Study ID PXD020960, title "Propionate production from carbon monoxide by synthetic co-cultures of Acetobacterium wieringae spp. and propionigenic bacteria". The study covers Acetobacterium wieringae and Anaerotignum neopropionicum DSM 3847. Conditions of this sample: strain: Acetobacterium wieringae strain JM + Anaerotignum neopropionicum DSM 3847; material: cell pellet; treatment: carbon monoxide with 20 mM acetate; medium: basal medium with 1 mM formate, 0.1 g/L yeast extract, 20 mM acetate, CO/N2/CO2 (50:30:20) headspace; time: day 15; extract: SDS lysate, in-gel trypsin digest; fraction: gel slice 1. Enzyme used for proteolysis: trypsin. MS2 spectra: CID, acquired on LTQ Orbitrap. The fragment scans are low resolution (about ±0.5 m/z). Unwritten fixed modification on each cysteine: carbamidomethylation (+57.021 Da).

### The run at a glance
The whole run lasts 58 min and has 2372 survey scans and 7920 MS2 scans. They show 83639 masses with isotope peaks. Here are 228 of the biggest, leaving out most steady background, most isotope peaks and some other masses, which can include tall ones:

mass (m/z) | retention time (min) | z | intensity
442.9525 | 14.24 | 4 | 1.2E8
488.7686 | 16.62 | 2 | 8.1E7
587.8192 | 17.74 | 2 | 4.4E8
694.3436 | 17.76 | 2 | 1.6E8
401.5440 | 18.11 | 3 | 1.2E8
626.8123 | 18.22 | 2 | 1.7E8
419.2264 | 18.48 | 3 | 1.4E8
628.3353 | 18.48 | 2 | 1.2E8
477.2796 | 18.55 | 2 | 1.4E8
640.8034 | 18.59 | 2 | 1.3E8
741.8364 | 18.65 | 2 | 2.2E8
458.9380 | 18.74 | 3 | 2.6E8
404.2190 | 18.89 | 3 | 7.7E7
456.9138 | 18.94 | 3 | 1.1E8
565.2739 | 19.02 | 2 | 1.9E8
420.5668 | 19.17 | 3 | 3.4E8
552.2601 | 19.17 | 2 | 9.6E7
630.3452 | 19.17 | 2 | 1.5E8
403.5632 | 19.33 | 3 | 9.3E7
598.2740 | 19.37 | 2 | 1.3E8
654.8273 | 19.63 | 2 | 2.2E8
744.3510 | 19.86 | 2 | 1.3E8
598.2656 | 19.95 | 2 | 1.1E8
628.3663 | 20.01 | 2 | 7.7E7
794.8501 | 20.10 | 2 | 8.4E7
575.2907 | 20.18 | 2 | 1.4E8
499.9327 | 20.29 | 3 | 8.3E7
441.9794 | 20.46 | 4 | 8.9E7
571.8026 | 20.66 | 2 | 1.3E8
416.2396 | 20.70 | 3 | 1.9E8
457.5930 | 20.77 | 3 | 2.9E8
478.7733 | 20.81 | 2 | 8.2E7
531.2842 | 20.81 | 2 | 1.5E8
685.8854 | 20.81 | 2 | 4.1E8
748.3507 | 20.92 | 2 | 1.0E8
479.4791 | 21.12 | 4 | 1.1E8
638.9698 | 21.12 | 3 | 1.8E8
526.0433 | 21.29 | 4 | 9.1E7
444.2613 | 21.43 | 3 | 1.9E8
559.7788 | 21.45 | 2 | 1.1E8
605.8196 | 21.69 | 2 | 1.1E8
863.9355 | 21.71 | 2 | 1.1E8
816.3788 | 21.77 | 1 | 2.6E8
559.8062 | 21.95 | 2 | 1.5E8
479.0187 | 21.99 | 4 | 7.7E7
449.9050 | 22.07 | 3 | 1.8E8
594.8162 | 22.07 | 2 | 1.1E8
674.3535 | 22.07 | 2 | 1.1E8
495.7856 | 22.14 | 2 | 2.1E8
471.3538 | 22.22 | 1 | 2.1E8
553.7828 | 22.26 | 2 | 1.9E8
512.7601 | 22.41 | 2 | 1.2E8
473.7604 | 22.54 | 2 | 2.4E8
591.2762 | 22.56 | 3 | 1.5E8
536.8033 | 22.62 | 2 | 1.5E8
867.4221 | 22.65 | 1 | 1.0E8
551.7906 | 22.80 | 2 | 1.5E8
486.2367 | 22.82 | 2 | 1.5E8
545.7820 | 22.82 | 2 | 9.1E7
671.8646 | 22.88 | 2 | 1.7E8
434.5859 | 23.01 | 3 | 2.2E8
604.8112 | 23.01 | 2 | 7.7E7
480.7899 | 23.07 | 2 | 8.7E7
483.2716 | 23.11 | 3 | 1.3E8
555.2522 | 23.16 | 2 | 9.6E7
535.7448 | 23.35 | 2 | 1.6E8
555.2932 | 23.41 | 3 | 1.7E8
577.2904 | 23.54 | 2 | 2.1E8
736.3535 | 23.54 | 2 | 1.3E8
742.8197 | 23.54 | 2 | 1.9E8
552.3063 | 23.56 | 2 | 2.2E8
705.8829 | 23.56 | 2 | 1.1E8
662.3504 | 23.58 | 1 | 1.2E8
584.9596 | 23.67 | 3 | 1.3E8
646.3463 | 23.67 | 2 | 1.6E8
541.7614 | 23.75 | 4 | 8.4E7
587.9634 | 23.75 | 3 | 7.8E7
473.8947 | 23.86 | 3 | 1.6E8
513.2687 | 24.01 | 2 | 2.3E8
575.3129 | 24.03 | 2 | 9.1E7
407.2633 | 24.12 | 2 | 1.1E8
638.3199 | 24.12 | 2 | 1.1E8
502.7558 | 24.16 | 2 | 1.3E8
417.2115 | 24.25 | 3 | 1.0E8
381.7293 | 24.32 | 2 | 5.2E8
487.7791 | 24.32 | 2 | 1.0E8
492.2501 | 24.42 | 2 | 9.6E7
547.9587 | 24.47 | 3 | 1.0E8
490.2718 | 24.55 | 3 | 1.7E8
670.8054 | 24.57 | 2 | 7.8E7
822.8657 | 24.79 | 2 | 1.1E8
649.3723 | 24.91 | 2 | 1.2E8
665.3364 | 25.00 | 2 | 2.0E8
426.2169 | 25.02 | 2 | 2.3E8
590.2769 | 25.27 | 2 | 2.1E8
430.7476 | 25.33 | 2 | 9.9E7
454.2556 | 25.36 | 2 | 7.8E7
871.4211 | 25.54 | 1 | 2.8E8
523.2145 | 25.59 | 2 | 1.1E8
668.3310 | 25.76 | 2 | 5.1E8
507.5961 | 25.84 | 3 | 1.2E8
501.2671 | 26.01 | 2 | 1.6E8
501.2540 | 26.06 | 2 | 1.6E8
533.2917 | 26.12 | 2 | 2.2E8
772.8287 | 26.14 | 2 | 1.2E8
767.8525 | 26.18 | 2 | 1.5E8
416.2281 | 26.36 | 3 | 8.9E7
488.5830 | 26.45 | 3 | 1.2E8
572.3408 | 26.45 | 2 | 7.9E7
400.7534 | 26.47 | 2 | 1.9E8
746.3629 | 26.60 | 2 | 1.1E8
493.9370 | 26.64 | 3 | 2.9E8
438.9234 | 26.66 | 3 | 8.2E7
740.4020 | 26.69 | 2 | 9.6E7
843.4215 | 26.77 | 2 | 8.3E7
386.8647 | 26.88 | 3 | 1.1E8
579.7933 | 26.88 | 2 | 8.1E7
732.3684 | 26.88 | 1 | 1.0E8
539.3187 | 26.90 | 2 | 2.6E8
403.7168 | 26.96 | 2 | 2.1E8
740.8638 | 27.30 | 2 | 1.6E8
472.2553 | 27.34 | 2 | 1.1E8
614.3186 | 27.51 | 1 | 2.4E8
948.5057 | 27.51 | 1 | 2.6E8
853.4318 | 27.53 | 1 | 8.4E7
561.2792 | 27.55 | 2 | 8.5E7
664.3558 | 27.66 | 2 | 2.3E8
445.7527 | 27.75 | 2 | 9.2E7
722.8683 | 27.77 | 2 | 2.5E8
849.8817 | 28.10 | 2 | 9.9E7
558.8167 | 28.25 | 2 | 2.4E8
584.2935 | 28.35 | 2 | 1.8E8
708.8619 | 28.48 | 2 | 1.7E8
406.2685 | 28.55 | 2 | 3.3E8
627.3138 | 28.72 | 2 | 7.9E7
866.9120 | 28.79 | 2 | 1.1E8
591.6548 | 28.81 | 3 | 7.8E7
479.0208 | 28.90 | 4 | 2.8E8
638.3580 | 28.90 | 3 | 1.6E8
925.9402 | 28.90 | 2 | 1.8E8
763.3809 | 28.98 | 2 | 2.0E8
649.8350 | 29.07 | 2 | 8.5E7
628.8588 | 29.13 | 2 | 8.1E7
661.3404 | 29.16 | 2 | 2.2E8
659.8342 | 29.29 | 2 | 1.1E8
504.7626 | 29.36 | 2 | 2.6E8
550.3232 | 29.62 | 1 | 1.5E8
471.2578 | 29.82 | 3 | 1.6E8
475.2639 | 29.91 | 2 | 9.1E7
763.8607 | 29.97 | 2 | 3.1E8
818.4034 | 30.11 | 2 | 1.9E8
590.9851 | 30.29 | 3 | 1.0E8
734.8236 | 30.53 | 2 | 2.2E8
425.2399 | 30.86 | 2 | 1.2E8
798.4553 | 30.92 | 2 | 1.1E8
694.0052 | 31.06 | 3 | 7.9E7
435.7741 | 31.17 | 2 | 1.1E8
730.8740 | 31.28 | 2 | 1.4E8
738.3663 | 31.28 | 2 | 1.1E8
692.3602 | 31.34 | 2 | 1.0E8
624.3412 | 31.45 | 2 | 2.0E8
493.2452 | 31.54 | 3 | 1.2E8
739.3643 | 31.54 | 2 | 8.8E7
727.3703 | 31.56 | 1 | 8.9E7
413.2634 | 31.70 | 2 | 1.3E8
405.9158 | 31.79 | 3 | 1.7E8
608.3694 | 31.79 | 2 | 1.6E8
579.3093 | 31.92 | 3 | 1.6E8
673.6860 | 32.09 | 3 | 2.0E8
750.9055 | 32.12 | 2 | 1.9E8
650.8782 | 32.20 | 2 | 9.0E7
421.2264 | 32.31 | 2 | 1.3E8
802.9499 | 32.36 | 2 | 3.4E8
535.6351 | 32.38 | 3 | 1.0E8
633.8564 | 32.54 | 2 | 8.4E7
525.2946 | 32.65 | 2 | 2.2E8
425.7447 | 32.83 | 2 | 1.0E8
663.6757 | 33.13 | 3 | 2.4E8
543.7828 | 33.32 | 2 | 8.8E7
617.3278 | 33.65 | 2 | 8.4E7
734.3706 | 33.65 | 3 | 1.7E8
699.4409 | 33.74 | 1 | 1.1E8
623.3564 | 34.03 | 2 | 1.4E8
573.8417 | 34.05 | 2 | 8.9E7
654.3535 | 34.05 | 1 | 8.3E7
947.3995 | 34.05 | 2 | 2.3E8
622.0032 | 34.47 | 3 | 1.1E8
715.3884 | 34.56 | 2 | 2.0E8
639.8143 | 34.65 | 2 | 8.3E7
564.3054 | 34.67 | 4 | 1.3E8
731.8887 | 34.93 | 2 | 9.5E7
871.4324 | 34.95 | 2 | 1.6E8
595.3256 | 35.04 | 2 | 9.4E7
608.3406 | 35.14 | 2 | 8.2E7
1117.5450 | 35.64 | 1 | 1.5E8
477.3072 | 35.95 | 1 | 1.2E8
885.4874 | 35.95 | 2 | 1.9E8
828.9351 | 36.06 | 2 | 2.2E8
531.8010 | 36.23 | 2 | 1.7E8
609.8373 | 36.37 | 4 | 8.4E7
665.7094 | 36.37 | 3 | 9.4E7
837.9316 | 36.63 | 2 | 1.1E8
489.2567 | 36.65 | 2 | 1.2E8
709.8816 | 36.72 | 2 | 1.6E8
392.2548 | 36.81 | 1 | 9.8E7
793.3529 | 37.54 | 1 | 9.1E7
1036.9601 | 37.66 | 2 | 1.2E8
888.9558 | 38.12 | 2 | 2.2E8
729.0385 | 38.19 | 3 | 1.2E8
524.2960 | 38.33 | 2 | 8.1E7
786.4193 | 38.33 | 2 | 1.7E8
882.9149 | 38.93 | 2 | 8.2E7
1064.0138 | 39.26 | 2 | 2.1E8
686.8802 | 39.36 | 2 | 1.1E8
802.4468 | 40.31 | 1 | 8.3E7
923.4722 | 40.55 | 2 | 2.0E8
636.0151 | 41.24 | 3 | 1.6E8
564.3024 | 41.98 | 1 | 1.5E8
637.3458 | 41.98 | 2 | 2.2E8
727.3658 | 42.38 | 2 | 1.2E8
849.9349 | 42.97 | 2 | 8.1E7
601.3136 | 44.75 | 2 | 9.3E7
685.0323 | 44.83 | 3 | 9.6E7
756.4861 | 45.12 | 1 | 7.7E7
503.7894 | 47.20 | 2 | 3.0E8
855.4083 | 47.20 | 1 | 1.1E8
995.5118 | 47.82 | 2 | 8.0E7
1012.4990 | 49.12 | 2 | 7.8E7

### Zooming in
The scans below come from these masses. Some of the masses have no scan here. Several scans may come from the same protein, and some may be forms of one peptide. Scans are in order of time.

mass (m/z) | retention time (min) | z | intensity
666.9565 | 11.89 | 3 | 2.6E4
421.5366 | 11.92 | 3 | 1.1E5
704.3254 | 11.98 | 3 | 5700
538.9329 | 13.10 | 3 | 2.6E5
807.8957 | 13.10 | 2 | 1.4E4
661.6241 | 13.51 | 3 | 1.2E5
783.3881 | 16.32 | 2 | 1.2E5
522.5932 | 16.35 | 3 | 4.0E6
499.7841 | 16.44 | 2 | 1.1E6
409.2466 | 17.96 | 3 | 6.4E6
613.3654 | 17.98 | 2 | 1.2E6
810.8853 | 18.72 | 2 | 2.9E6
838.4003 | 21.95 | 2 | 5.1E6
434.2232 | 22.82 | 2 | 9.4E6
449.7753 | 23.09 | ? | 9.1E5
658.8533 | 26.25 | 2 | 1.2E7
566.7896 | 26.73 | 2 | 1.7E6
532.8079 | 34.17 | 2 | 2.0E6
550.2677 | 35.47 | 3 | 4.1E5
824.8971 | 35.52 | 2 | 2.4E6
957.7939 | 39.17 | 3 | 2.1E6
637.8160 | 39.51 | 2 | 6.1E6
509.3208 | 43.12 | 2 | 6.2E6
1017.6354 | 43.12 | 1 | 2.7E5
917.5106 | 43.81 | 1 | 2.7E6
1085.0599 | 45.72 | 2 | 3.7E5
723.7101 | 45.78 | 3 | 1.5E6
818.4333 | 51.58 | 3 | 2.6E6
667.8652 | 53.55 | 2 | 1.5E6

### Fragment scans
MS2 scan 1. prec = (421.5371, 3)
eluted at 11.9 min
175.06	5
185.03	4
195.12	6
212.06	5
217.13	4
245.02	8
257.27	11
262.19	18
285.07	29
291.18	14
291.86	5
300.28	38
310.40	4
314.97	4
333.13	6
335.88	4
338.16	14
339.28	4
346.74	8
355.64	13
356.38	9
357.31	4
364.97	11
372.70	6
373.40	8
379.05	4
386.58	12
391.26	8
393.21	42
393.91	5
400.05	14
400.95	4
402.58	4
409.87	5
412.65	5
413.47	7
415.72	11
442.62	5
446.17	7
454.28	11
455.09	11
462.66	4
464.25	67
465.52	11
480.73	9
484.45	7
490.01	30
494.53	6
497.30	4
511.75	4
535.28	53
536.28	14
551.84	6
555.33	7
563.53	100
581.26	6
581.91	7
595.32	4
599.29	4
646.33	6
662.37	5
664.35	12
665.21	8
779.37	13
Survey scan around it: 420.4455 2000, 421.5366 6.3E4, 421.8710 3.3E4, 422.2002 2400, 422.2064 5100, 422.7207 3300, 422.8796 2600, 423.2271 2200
Fragment ions: 175.06 -> y1, 262.19 -> y2, 393.21 -> y3, 464.25 -> y4, 535.28 -> y5, 664.35 -> y6, 779.37 -> y7, 454.28 -> y8++, 490.01 -> y9++, 563.53 -> y10++, 285.07 -> b2, 599.29 -> b5, 300.28 -> b5++, 364.97 -> b6++, 400.05 -> b7++, 480.73 -> y9-H2O++, 338.16 -> b3-H2O, 581.26 -> b5-H2O, 355.64 -> b6-H2O++, 291.18 -> b5-H2O++ or b8+++, 415.72 -> precursor-H2O+++, 536.28 -> y5 M+1
Likeliest peptide: HFAKDEAAMSR
ID confidence: 99%
Source protein: Tetrahydromethanopterin S-methyltransferase subunit H (ACWI_08990, A0A1F2PL57, Acetobacterium wieringae)

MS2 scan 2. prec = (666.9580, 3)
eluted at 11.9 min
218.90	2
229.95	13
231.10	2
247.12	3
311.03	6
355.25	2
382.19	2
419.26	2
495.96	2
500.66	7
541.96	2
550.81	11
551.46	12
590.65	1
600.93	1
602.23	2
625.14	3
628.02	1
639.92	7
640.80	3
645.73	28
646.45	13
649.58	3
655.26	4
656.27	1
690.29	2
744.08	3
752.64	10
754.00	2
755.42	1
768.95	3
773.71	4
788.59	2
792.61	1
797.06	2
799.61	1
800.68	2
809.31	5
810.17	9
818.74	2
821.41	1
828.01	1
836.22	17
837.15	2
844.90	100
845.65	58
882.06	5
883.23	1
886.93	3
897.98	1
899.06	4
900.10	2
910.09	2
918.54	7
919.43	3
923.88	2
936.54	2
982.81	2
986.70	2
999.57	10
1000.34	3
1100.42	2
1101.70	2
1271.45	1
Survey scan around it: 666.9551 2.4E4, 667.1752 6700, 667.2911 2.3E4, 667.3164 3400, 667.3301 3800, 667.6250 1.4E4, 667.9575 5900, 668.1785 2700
Fragment ions: 773.71 -> y7, 999.57 -> y9, 1100.42 -> y10, 550.81 -> y10++, 752.64 -> y13++, 809.31 -> y14++, 844.90 -> y15++, 311.03 -> b2, 836.22 -> y15-H2O++
Likeliest peptide: YM[Oxidation]ANCNETPEKPETNGK
ID confidence: 99%
Source protein: Glutamate synthase [NADPH] small chain (gltD, A0A136WHL3, Anaerotignum neopropionicum)

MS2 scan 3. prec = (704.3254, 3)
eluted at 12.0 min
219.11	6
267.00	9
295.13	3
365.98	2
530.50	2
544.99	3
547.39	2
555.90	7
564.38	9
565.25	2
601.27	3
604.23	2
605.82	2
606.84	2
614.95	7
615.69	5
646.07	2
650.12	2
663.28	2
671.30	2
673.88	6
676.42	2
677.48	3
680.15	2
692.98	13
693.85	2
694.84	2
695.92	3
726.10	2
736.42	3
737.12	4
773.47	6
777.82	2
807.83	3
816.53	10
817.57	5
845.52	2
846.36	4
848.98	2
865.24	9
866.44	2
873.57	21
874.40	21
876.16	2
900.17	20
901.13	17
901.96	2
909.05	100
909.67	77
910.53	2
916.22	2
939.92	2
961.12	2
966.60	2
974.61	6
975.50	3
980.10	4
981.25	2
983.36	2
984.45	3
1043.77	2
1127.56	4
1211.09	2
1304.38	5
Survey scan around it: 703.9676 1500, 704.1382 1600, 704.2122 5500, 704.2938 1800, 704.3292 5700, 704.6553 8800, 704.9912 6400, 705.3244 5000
Fragment ions: 547.39 -> y5, 773.47 -> y7, 1127.56 -> y10, 564.38 -> y10++, 614.95 -> y11++, 816.53 -> y14++, 873.57 -> y15++, 909.05 -> y16++, 295.13 -> b2, 984.45 -> b8, 900.17 -> y16-H2O++, 865.24 -> b7-H2O, 267.00 -> a2
Likeliest peptide: YMANCNETPEKPETNGKK
ID confidence: 99%
Source protein: Glutamate synthase [NADPH] small chain (gltD, A0A136WHL3, Anaerotignum neopropionicum)

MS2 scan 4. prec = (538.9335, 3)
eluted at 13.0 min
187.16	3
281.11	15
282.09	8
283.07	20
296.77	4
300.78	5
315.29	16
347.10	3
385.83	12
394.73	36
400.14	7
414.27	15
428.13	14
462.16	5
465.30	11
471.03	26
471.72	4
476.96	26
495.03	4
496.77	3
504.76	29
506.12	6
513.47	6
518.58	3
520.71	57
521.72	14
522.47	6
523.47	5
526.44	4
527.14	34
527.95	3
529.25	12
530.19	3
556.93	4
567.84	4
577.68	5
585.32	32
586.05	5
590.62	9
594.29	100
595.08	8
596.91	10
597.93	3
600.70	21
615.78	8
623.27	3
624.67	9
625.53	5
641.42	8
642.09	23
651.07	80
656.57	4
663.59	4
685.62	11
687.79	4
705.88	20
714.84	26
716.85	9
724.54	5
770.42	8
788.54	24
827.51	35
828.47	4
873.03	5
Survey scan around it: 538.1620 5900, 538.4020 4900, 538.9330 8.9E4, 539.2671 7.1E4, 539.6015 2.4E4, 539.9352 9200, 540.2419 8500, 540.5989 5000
Fragment ions: 590.62 -> y5, 788.54 -> y7, 394.73 -> y7++, 594.29 -> y11++, 651.07 -> y12++, 714.84 -> y13++, 187.16 -> b2, 315.29 -> b3, 428.13 -> b4, 641.42 -> b6, 827.51 -> b8, 414.27 -> b8++, 513.47 -> b10++, 685.62 -> b13++, 385.83 -> y7-H2O++, 642.09 -> y12-H2O++, 828.47 -> b8 M+1
Likeliest peptide: DAQIGRGEPTQDTAR
ID confidence: 99%
Source protein: Ornithine carbamoyltransferase (argF, A0A136WHU9, Anaerotignum neopropionicum)

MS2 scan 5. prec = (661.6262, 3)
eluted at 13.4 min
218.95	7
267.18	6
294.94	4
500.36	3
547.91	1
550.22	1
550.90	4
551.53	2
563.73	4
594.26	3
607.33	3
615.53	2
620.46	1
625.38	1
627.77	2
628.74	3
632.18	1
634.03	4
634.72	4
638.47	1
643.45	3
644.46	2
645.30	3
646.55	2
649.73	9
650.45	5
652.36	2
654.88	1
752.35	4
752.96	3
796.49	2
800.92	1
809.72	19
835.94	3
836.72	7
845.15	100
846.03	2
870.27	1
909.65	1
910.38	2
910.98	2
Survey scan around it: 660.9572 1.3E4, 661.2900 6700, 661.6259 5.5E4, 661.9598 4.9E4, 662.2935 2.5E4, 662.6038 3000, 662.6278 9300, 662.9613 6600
Compared with scan 2, the neutral mass is about 16.00 Da lighter. Shared peaks include scan 2's y10++, y13++, y14++ and y15++. Moved by the same mass: scan 2's b2 to 294.94.
Fragment ions: 645.30 -> y6, 500.36 -> y9++, 550.90 -> y10++, 615.53 -> y11++, 752.35 -> y13++, 809.72 -> y14++, 845.15 -> y15++, 294.94 -> b2, 267.18 -> a2
Likeliest peptide: YMANCNETPEKPETNGK
ID confidence: 99%
Source protein: Glutamate synthase [NADPH] small chain (gltD, A0A136WHL3, Anaerotignum neopropionicum)

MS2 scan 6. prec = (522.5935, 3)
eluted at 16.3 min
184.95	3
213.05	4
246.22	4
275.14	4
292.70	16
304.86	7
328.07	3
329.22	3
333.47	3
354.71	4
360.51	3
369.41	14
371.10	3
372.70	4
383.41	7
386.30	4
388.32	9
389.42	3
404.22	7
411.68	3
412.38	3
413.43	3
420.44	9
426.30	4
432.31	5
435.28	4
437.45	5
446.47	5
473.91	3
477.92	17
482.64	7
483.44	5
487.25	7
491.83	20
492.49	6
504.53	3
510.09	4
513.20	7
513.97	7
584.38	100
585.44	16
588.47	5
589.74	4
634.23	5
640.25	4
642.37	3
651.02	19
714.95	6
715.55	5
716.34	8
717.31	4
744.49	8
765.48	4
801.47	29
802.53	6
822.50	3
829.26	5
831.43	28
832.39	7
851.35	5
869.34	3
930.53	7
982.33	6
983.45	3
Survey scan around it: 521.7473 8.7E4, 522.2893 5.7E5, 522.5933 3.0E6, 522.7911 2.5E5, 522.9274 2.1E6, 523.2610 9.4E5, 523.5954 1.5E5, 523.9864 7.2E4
Fragment ions: 388.32 -> y3, 584.38 -> y5, 292.70 -> y5++, 744.49 -> y6, 801.47 -> y7, 930.53 -> y8, 651.02 -> y11++, 714.95 -> y12++, 765.48 -> b6, 822.50 -> b7, 491.83 -> b8++, 585.44 -> y5 M+1, 802.53 -> y7 M+1
Likeliest peptide: HKPCIEGCPVNVR
ID confidence: 99%
Source protein: Glutamate synthase [NADPH] small chain (gltD, A0A136WHL3, Anaerotignum neopropionicum)

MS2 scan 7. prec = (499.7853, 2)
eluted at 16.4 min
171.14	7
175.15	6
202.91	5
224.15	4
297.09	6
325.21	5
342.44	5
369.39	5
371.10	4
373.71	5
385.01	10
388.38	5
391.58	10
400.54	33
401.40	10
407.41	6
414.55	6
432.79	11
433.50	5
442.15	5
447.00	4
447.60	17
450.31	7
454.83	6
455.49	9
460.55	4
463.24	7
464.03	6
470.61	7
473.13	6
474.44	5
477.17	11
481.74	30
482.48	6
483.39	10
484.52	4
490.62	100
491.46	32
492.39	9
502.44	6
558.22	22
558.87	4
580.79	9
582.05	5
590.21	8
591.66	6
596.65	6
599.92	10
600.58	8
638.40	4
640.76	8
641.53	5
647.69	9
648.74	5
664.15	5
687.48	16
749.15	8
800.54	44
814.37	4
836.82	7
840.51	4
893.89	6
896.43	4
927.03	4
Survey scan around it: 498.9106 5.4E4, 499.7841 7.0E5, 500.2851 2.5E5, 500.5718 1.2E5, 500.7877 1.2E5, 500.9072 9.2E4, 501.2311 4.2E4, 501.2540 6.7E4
Fragment ions: 175.15 -> y1, 400.54 -> y3, 558.22 -> y5, 687.48 -> y6, 800.54 -> y7, 483.39 -> y4-H2O, 171.14 -> a2, 490.62 -> precursor-H2O++, 401.40 -> y3 M+1, 484.52 -> y4-H2O M+1
Likeliest peptide: VVIEGTPQR
ID confidence: 99%
Source protein: Large ribosomal subunit protein bL28 (rpmB, A0A1F2PJ05, Acetobacterium wieringae)

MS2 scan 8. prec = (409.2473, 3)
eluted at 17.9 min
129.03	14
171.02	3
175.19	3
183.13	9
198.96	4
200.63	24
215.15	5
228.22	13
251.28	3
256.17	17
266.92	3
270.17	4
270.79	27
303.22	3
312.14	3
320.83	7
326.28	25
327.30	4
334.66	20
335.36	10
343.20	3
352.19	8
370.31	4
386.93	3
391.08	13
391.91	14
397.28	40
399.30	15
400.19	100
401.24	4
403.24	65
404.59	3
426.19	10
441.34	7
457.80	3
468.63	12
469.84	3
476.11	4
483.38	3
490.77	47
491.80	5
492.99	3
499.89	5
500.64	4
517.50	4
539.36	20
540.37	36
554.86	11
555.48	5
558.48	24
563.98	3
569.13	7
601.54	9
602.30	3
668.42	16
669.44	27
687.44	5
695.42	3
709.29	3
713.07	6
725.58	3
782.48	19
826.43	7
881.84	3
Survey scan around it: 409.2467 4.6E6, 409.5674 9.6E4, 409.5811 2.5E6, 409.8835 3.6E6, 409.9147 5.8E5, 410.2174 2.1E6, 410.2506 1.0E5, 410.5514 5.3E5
Compared with scan 7, the neutral mass is about 227.16 Da heavier. Recurring here: that scan's y1, y3 and y6.
Fragment ions: 175.19 -> y1, 303.22 -> y2, 400.19 -> y3, 200.63 -> y3++, 687.44 -> y6, 499.89 -> y9++, 563.98 -> y10++, 228.22 -> b2, 426.19 -> b4, 539.36 -> b5, 270.17 -> b5++, 668.42 -> b6, 334.66 -> b6++, 725.58 -> b7, 826.43 -> b8, 391.91 -> y7-H2O++, 490.77 -> y9-H2O++, 554.86 -> y10-H2O++, 403.24 -> precursor-H2O+++, 401.24 -> y3 M+1
Likeliest peptide: VKVVIEGTPQR
ID confidence: 99%
Source protein: Large ribosomal subunit protein bL28 (rpmB, A0A1F2PJ05, Acetobacterium wieringae)

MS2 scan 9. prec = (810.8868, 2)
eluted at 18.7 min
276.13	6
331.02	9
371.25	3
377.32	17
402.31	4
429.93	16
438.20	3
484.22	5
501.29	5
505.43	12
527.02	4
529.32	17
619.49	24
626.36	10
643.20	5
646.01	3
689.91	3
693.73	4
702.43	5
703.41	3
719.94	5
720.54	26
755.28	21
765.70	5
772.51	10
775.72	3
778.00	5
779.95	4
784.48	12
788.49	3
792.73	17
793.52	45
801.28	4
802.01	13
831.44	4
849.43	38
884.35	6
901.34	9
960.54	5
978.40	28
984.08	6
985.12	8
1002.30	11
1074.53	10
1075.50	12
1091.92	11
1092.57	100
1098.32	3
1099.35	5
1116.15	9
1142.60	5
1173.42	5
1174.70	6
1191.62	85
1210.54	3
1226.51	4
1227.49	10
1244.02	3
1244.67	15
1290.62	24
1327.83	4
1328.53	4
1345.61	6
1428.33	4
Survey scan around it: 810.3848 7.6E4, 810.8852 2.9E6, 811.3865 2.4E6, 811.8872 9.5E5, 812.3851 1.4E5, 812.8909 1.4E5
Fragment ions: 276.13 -> y2, 377.32 -> y3, 505.43 -> y4, 619.49 -> y5, 720.54 -> y6, 849.43 -> y7, 978.40 -> y8, 1092.57 -> y9, 1191.62 -> y10, 1290.62 -> y11, 646.01 -> y11++, 331.02 -> b3, 529.32 -> b5, 643.20 -> b6, 772.51 -> b7, 901.34 -> b8, 1002.30 -> b9, 1244.67 -> b11, 1345.61 -> b12, 831.44 -> y7-H2O, 960.54 -> y8-H2O, 1074.53 -> y9-H2O, 1075.50 -> y9-NH3, 1174.70 -> y10-NH3, 626.36 -> b6-NH3, 755.28 -> b7-NH3, 884.35 -> b8-NH3, 1226.51 -> b11-H2O, 1227.49 -> b11-NH3, 1327.83 -> b12-H2O, 1328.53 -> b12-NH3, 402.31 -> a4, 501.29 -> a5, 802.01 -> precursor-H2O++
Likeliest peptide: GCLVVNEETNQTTR
ID confidence: 99%
Source protein: Glutamate synthase [NADPH] small chain (gltD, A0A136WHL3, Anaerotignum neopropionicum)

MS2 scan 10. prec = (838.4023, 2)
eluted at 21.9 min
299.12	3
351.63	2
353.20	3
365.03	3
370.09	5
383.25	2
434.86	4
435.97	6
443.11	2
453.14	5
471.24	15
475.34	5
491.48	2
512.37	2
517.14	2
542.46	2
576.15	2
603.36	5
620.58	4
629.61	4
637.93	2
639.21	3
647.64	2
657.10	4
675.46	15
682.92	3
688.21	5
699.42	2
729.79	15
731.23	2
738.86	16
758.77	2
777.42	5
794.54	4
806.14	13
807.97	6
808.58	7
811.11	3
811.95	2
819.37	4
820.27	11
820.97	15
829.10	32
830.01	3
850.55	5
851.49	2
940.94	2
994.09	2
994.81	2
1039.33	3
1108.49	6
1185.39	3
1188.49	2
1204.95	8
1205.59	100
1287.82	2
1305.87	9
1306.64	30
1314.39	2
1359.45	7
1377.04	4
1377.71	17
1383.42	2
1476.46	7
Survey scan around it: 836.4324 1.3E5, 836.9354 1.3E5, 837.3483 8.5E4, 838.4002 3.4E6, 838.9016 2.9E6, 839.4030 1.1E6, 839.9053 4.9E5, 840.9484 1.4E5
Fragment ions: 1108.49 -> y9, 1205.59 -> y10, 1306.64 -> y11, 1377.71 -> y12, 738.86 -> y13++, 299.12 -> b3, 370.09 -> b4, 471.24 -> b5, 1185.39 -> b11, 1188.49 -> y10-NH3, 729.79 -> y13-H2O++, 353.20 -> b4-NH3, 453.14 -> b5-H2O, 850.55 -> b8-H2O, 829.10 -> precursor-H2O++
Likeliest peptide: AQVATPNWSTEESQK
ID confidence: 99%
Source protein: Multiple sugar-binding periplasmic receptor ChvE (chvE, A0A136WEP9, Anaerotignum neopropionicum)

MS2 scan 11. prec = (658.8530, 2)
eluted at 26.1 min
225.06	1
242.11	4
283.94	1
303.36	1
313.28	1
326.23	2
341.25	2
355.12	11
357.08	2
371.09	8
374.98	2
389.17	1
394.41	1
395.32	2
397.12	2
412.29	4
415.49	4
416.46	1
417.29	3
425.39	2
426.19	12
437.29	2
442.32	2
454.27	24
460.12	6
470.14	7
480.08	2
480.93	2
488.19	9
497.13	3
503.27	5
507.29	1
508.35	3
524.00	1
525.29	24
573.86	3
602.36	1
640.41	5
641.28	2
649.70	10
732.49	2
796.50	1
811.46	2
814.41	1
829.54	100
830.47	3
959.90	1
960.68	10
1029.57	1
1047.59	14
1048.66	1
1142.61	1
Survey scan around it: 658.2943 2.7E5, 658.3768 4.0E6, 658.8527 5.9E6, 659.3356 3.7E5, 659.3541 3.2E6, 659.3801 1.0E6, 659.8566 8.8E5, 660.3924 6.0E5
Fragment ions: 503.27 -> y4, 829.54 -> y7, 415.49 -> y7++, 960.68 -> y8, 1047.59 -> y9, 573.86 -> y10++, 488.19 -> b5, 470.14 -> b5-H2O, 242.11 -> a3, 460.12 -> a5, 649.70 -> precursor-H2O++, 830.47 -> y7 M+1, 1048.66 -> y9 M+1
Likeliest peptide: IGVSMPTQSLQR
ID confidence: 99%
Source protein: Multiple sugar-binding periplasmic receptor ChvE (chvE, A0A136WEP9, Anaerotignum neopropionicum)

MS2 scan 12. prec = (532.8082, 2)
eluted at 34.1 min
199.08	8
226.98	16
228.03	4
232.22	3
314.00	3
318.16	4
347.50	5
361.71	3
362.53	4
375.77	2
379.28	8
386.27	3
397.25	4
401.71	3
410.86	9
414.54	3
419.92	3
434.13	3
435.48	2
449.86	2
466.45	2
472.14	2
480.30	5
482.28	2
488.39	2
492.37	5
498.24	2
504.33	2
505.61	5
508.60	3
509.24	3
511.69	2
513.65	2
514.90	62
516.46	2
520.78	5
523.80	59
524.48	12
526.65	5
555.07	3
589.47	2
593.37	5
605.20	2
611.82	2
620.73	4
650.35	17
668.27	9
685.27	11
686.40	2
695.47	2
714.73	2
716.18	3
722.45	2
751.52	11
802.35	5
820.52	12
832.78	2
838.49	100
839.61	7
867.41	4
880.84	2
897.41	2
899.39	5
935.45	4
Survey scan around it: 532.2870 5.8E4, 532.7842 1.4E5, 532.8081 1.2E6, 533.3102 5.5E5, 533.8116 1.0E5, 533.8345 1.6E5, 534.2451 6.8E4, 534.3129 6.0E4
Fragment ions: 232.22 -> y2, 379.28 -> y3, 492.37 -> y4, 593.37 -> y5, 650.35 -> y6, 751.52 -> y7, 838.49 -> y8, 820.52 -> y8-H2O, 410.86 -> y8-H2O++, 397.25 -> b4-H2O, 523.80 -> precursor-H2O++, 839.61 -> y8 M+1
Likeliest peptide: ILSTGTLFGR
ID confidence: 99%
Source protein: Ribose-phosphate pyrophosphokinase (prs_1, A0A1F2PN40, Acetobacterium wieringae)

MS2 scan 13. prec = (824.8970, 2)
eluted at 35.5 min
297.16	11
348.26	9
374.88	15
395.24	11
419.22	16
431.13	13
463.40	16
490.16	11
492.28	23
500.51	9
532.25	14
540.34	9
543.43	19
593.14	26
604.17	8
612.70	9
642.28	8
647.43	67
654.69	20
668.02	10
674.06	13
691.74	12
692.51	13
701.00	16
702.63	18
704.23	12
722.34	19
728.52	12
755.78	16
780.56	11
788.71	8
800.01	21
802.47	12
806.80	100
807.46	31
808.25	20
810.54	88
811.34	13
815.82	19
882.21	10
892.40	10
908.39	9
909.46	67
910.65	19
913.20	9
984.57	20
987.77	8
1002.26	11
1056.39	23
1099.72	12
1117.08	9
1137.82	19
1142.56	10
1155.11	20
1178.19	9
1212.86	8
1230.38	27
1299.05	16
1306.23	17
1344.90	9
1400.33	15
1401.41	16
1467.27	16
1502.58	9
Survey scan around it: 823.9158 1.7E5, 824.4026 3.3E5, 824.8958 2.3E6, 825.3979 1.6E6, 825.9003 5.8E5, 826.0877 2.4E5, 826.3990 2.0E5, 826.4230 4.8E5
Fragment ions: 419.22 -> y4, 532.25 -> y5, 647.43 -> y6, 810.54 -> y7, 909.46 -> y8, 1056.39 -> y9, 701.00 -> y12++, 593.14 -> b5, 1002.26 -> b8, 1230.38 -> b10, 1401.41 -> b12, 1502.58 -> b13, 892.40 -> y8-NH3, 722.34 -> b6-H2O, 815.82 -> precursor-H2O++, 811.34 -> y7 M+1, 910.65 -> y8 M+1
Likeliest peptide: FTTDQFVYDINGTK
ID confidence: 99%
Source protein: Tetrahydromethanopterin S-methyltransferase subunit H (ACWI_08990, A0A1F2PL57, Acetobacterium wieringae)

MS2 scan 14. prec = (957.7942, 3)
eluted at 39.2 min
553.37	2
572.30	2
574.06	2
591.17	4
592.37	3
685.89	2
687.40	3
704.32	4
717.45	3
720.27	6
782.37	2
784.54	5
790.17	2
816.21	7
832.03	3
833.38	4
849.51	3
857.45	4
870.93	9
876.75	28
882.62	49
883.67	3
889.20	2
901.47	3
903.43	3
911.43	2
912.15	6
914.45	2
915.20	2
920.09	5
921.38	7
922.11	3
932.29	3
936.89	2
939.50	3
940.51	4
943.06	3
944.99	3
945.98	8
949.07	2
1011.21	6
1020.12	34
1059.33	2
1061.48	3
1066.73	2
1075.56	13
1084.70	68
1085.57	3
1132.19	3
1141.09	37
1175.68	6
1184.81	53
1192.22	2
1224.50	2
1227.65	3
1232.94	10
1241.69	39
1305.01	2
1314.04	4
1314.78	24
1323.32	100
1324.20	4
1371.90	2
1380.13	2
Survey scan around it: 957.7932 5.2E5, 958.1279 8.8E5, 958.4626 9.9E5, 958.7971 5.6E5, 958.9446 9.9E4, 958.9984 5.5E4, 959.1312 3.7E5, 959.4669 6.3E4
Fragment ions: 1061.48 -> y9, 832.03 -> y14++, 912.15 -> y15++, 1084.70 -> y18++, 1141.09 -> y19++, 1184.81 -> y20++, 1241.69 -> y21++, 1323.32 -> y22++, 882.62 -> y22+++, 591.17 -> b5, 704.32 -> b6, 849.51 -> b14++, 1075.56 -> y18-H2O++, 687.40 -> b6-NH3, 876.75 -> y22-H2O+++ or y22-NH3+++, 1020.12 -> y17++ or b17++, 1232.94 -> y21-H2O++ or y21-NH3++
Likeliest peptide: IIYNSLEESCTEEELEVLKECGVK
ID confidence: 99%
Source protein: Tetrahydromethanopterin S-methyltransferase subunit H (ACWI_08990, A0A1F2PL57, Acetobacterium wieringae)

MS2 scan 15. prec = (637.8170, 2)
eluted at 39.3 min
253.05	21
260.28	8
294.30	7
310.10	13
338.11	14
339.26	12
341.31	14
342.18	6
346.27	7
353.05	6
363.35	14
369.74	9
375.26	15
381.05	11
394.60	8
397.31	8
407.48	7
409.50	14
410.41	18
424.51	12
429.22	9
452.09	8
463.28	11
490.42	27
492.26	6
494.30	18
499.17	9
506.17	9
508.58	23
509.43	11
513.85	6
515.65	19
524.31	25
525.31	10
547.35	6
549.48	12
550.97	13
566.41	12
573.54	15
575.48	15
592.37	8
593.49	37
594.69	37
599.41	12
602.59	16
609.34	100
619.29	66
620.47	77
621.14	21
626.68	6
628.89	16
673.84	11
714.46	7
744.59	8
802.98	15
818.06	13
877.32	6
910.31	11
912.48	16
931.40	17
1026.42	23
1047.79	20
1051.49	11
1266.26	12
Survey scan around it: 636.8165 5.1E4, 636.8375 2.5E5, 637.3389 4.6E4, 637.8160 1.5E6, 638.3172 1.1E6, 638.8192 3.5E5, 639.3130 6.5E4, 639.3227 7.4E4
Fragment ions: no ion series assigned
Likeliest peptide: unassigned

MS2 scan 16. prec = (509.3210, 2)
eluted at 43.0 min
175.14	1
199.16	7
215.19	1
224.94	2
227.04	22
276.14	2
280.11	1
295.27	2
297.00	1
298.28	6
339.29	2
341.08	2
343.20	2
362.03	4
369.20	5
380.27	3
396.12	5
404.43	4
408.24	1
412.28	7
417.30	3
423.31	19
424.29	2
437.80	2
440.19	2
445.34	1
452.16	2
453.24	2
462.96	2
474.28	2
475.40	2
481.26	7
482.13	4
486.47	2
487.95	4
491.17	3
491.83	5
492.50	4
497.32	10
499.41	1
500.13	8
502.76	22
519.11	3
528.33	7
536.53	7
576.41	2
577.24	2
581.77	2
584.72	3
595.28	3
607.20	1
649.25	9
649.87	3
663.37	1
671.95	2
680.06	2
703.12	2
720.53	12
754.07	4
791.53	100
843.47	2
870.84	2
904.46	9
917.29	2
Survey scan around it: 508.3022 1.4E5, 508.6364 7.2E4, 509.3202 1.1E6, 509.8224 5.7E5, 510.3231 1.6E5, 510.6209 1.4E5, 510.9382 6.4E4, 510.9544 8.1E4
Fragment ions: 276.14 -> y2, 423.31 -> y3, 649.25 -> y5, 720.53 -> y6, 791.53 -> y7, 904.46 -> y8, 227.04 -> b2, 298.28 -> b3, 369.20 -> b4, 595.28 -> b6, 199.16 -> a2, 424.29 -> y3 M+1
Likeliest peptide: ILAAILFEK
ID confidence: 99%
Source protein: fructose-bisphosphate aldolase (LNN31_18115, A0ABY6HDV0, Acetobacterium wieringae)

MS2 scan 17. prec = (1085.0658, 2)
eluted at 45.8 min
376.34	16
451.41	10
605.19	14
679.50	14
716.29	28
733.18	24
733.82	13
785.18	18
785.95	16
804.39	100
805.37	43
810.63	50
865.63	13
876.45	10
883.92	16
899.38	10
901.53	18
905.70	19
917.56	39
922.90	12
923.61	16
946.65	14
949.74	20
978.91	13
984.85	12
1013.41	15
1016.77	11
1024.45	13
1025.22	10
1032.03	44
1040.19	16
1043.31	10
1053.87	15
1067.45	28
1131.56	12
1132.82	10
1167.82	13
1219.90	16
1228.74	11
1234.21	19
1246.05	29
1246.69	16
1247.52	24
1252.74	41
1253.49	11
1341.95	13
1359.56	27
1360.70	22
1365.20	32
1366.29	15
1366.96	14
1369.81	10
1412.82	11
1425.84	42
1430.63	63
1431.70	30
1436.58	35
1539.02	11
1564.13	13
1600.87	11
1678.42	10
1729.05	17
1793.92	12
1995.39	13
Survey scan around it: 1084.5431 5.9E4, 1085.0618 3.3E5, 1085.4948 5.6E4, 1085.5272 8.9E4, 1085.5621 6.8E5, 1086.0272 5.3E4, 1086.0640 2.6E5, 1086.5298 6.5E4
Fragment ions: 376.34 -> y3, 605.19 -> y5, 733.18 -> y6, 804.39 -> y7, 917.56 -> y8, 1016.77 -> y9, 1131.56 -> y10, 1246.69 -> y11, 1359.56 -> y12, 1430.63 -> y13, 1600.87 -> y15, 1729.05 -> y17, 810.63 -> b9, 923.61 -> b10, 1252.74 -> b13, 1436.58 -> b15, 1793.92 -> b18, 899.38 -> y8-H2O, 905.70 -> b10-H2O, 716.29 -> y6-NH3 or y13++, 805.37 -> y7 M+1, 1360.70 -> y12 M+1, 1431.70 -> y13 M+1
Likeliest peptide: VILDGAGIAIDDVLAQNDSNR
ID confidence: 99%
Source protein: D-glycerate 2-kinase (CLNEO_11430, A0A136WF39, Anaerotignum neopropionicum)

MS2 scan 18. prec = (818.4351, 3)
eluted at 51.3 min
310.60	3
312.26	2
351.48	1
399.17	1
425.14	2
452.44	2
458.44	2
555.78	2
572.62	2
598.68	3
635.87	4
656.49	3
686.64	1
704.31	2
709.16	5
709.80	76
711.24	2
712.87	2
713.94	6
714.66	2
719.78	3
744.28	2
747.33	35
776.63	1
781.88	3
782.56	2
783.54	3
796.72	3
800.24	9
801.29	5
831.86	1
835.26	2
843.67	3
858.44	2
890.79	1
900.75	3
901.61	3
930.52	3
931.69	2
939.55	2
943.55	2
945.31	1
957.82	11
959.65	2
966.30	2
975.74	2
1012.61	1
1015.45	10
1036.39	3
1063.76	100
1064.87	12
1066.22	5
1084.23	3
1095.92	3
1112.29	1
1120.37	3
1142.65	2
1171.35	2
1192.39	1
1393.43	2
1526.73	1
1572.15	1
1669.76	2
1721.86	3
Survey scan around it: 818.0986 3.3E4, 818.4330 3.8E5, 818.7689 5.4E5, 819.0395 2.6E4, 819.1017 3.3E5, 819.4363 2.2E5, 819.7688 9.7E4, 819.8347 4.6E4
Fragment ions: 843.67 -> y14++, 957.82 -> y16++, 1015.45 -> y17++, 1063.76 -> y18++, 709.80 -> y18+++, 1120.37 -> y19++, 747.33 -> y19+++
Likeliest peptide: LTIPDIDNFYQEVIAHPNVVR
ID confidence: 90%
Source protein: fructose-bisphosphate aldolase (LNN31_18115, A0ABY6HDV0, Acetobacterium wieringae)

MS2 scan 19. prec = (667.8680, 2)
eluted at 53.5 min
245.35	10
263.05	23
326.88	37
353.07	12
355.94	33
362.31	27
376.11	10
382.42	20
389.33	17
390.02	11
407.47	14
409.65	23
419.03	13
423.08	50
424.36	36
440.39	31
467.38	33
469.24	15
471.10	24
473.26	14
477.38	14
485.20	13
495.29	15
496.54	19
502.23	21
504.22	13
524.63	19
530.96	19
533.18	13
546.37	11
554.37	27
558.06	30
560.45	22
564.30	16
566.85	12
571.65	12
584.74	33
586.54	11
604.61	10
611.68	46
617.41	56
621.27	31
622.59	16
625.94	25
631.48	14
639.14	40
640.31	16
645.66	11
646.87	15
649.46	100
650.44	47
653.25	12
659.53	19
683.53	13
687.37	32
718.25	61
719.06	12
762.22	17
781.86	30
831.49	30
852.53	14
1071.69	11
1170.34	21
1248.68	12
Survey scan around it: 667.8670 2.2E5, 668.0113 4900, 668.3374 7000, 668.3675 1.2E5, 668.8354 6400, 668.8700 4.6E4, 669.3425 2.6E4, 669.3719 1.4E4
Fragment ions: 502.23 -> y4, 617.41 -> y5, 718.25 -> y6, 831.49 -> y7, 263.05 -> b2, 376.11 -> b3, 504.22 -> b4, 485.20 -> y4-NH3, 719.06 -> y6 M+1
Likeliest peptide: DFLQITDELLK
ID confidence: 98%
Source protein: D-glycerate 2-kinase (CLNEO_11430, A0A136WF39, Anaerotignum neopropionicum)

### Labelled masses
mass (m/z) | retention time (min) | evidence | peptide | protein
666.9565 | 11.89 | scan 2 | YM[Oxidation]ANCNETPEKPETNGK | gltD
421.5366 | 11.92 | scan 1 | HFAKDEAAMSR | Tetrahydromethanopterin S-methyltransferase subunit H (A0A1F2PL57)
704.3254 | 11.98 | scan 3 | YMANCNETPEKPETNGKK | gltD
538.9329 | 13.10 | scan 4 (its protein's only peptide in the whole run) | DAQIGRGEPTQDTAR | argF (rests on one peptide)
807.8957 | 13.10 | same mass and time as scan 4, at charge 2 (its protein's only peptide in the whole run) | DAQIGRGEPTQDTAR | argF (rests on one peptide)
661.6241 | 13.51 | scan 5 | YMANCNETPEKPETNGK | gltD
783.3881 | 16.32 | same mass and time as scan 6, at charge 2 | HKPCIEGCPVNVR | gltD
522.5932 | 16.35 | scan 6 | HKPCIEGCPVNVR | gltD
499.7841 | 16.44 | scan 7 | VVIEGTPQR | rpmB
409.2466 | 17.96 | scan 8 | VKVVIEGTPQR | rpmB
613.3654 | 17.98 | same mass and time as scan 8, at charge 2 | VKVVIEGTPQR | rpmB
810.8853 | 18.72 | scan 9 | GCLVVNEETNQTTR | gltD
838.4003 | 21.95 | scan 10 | AQVATPNWSTEESQK | chvE
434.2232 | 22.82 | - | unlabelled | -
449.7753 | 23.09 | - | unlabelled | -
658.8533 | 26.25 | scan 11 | IGVSMPTQSLQR | chvE
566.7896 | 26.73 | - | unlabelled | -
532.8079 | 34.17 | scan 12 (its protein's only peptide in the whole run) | ILSTGTLFGR | Ribose-phosphate pyrophosphokinase (A0A1F2PN40) (rests on one peptide)
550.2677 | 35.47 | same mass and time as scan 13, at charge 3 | FTTDQFVYDINGTK | Tetrahydromethanopterin S-methyltransferase subunit H (A0A1F2PL57)
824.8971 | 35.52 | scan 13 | FTTDQFVYDINGTK | Tetrahydromethanopterin S-methyltransferase subunit H (A0A1F2PL57)
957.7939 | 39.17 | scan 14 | IIYNSLEESCTEEELEVLKECGVK | Tetrahydromethanopterin S-methyltransferase subunit H (A0A1F2PL57)
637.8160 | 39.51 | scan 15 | unlabelled | -
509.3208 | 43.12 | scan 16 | ILAAILFEK | fructose-bisphosphate aldolase (A0ABY6HDV0)
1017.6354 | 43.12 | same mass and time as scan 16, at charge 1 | ILAAILFEK | fructose-bisphosphate aldolase (A0ABY6HDV0)
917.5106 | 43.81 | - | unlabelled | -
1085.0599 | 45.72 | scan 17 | VILDGAGIAIDDVLAQNDSNR | D-glycerate 2-kinase (A0A136WF39)
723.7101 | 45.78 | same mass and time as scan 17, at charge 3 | VILDGAGIAIDDVLAQNDSNR | D-glycerate 2-kinase (A0A136WF39)
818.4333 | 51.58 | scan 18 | LTIPDIDNFYQEVIAHPNVVR | fructose-bisphosphate aldolase (A0ABY6HDV0)
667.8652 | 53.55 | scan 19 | DFLQITDELLK | D-glycerate 2-kinase (A0A136WF39)

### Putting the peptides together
- Scans 1, 13 and 14: 3 peptides of Tetrahydromethanopterin S-methyltransferase subunit H (ACWI_08990, A0A1F2PL57, Acetobacterium wieringae). These scans cover residues 4-17 and 115-149 of its 306 residues.
- Scans 2, 3, 5, 6 and 9: 4 peptides of Glutamate synthase [NADPH] small chain (gltD, A0A136WHL3, Anaerotignum neopropionicum). These scans cover residues 47-59, 125-142 and 413-426 of its 463 residues.
- Scans 7 and 8: 2 peptides of Large ribosomal subunit protein bL28 (rpmB, A0A1F2PJ05, Acetobacterium wieringae). These scans cover residues 36-46 of its 62 residues.
- Scans 10 and 11: 2 peptides of Multiple sugar-binding periplasmic receptor ChvE (chvE, A0A136WEP9, Anaerotignum neopropionicum). These scans cover residues 42-53 and 213-227 of its 368 residues.
- Scans 16 and 18: 2 peptides of fructose-bisphosphate aldolase (LNN31_18115, A0ABY6HDV0, Acetobacterium wieringae). These scans cover residues 68-76 and 214-234 of its 295 residues.
- Scans 17 and 19: 2 peptides of D-glycerate 2-kinase (CLNEO_11430, A0A136WF39, Anaerotignum neopropionicum). These scans cover residues 138-148 and 368-388 of its 415 residues.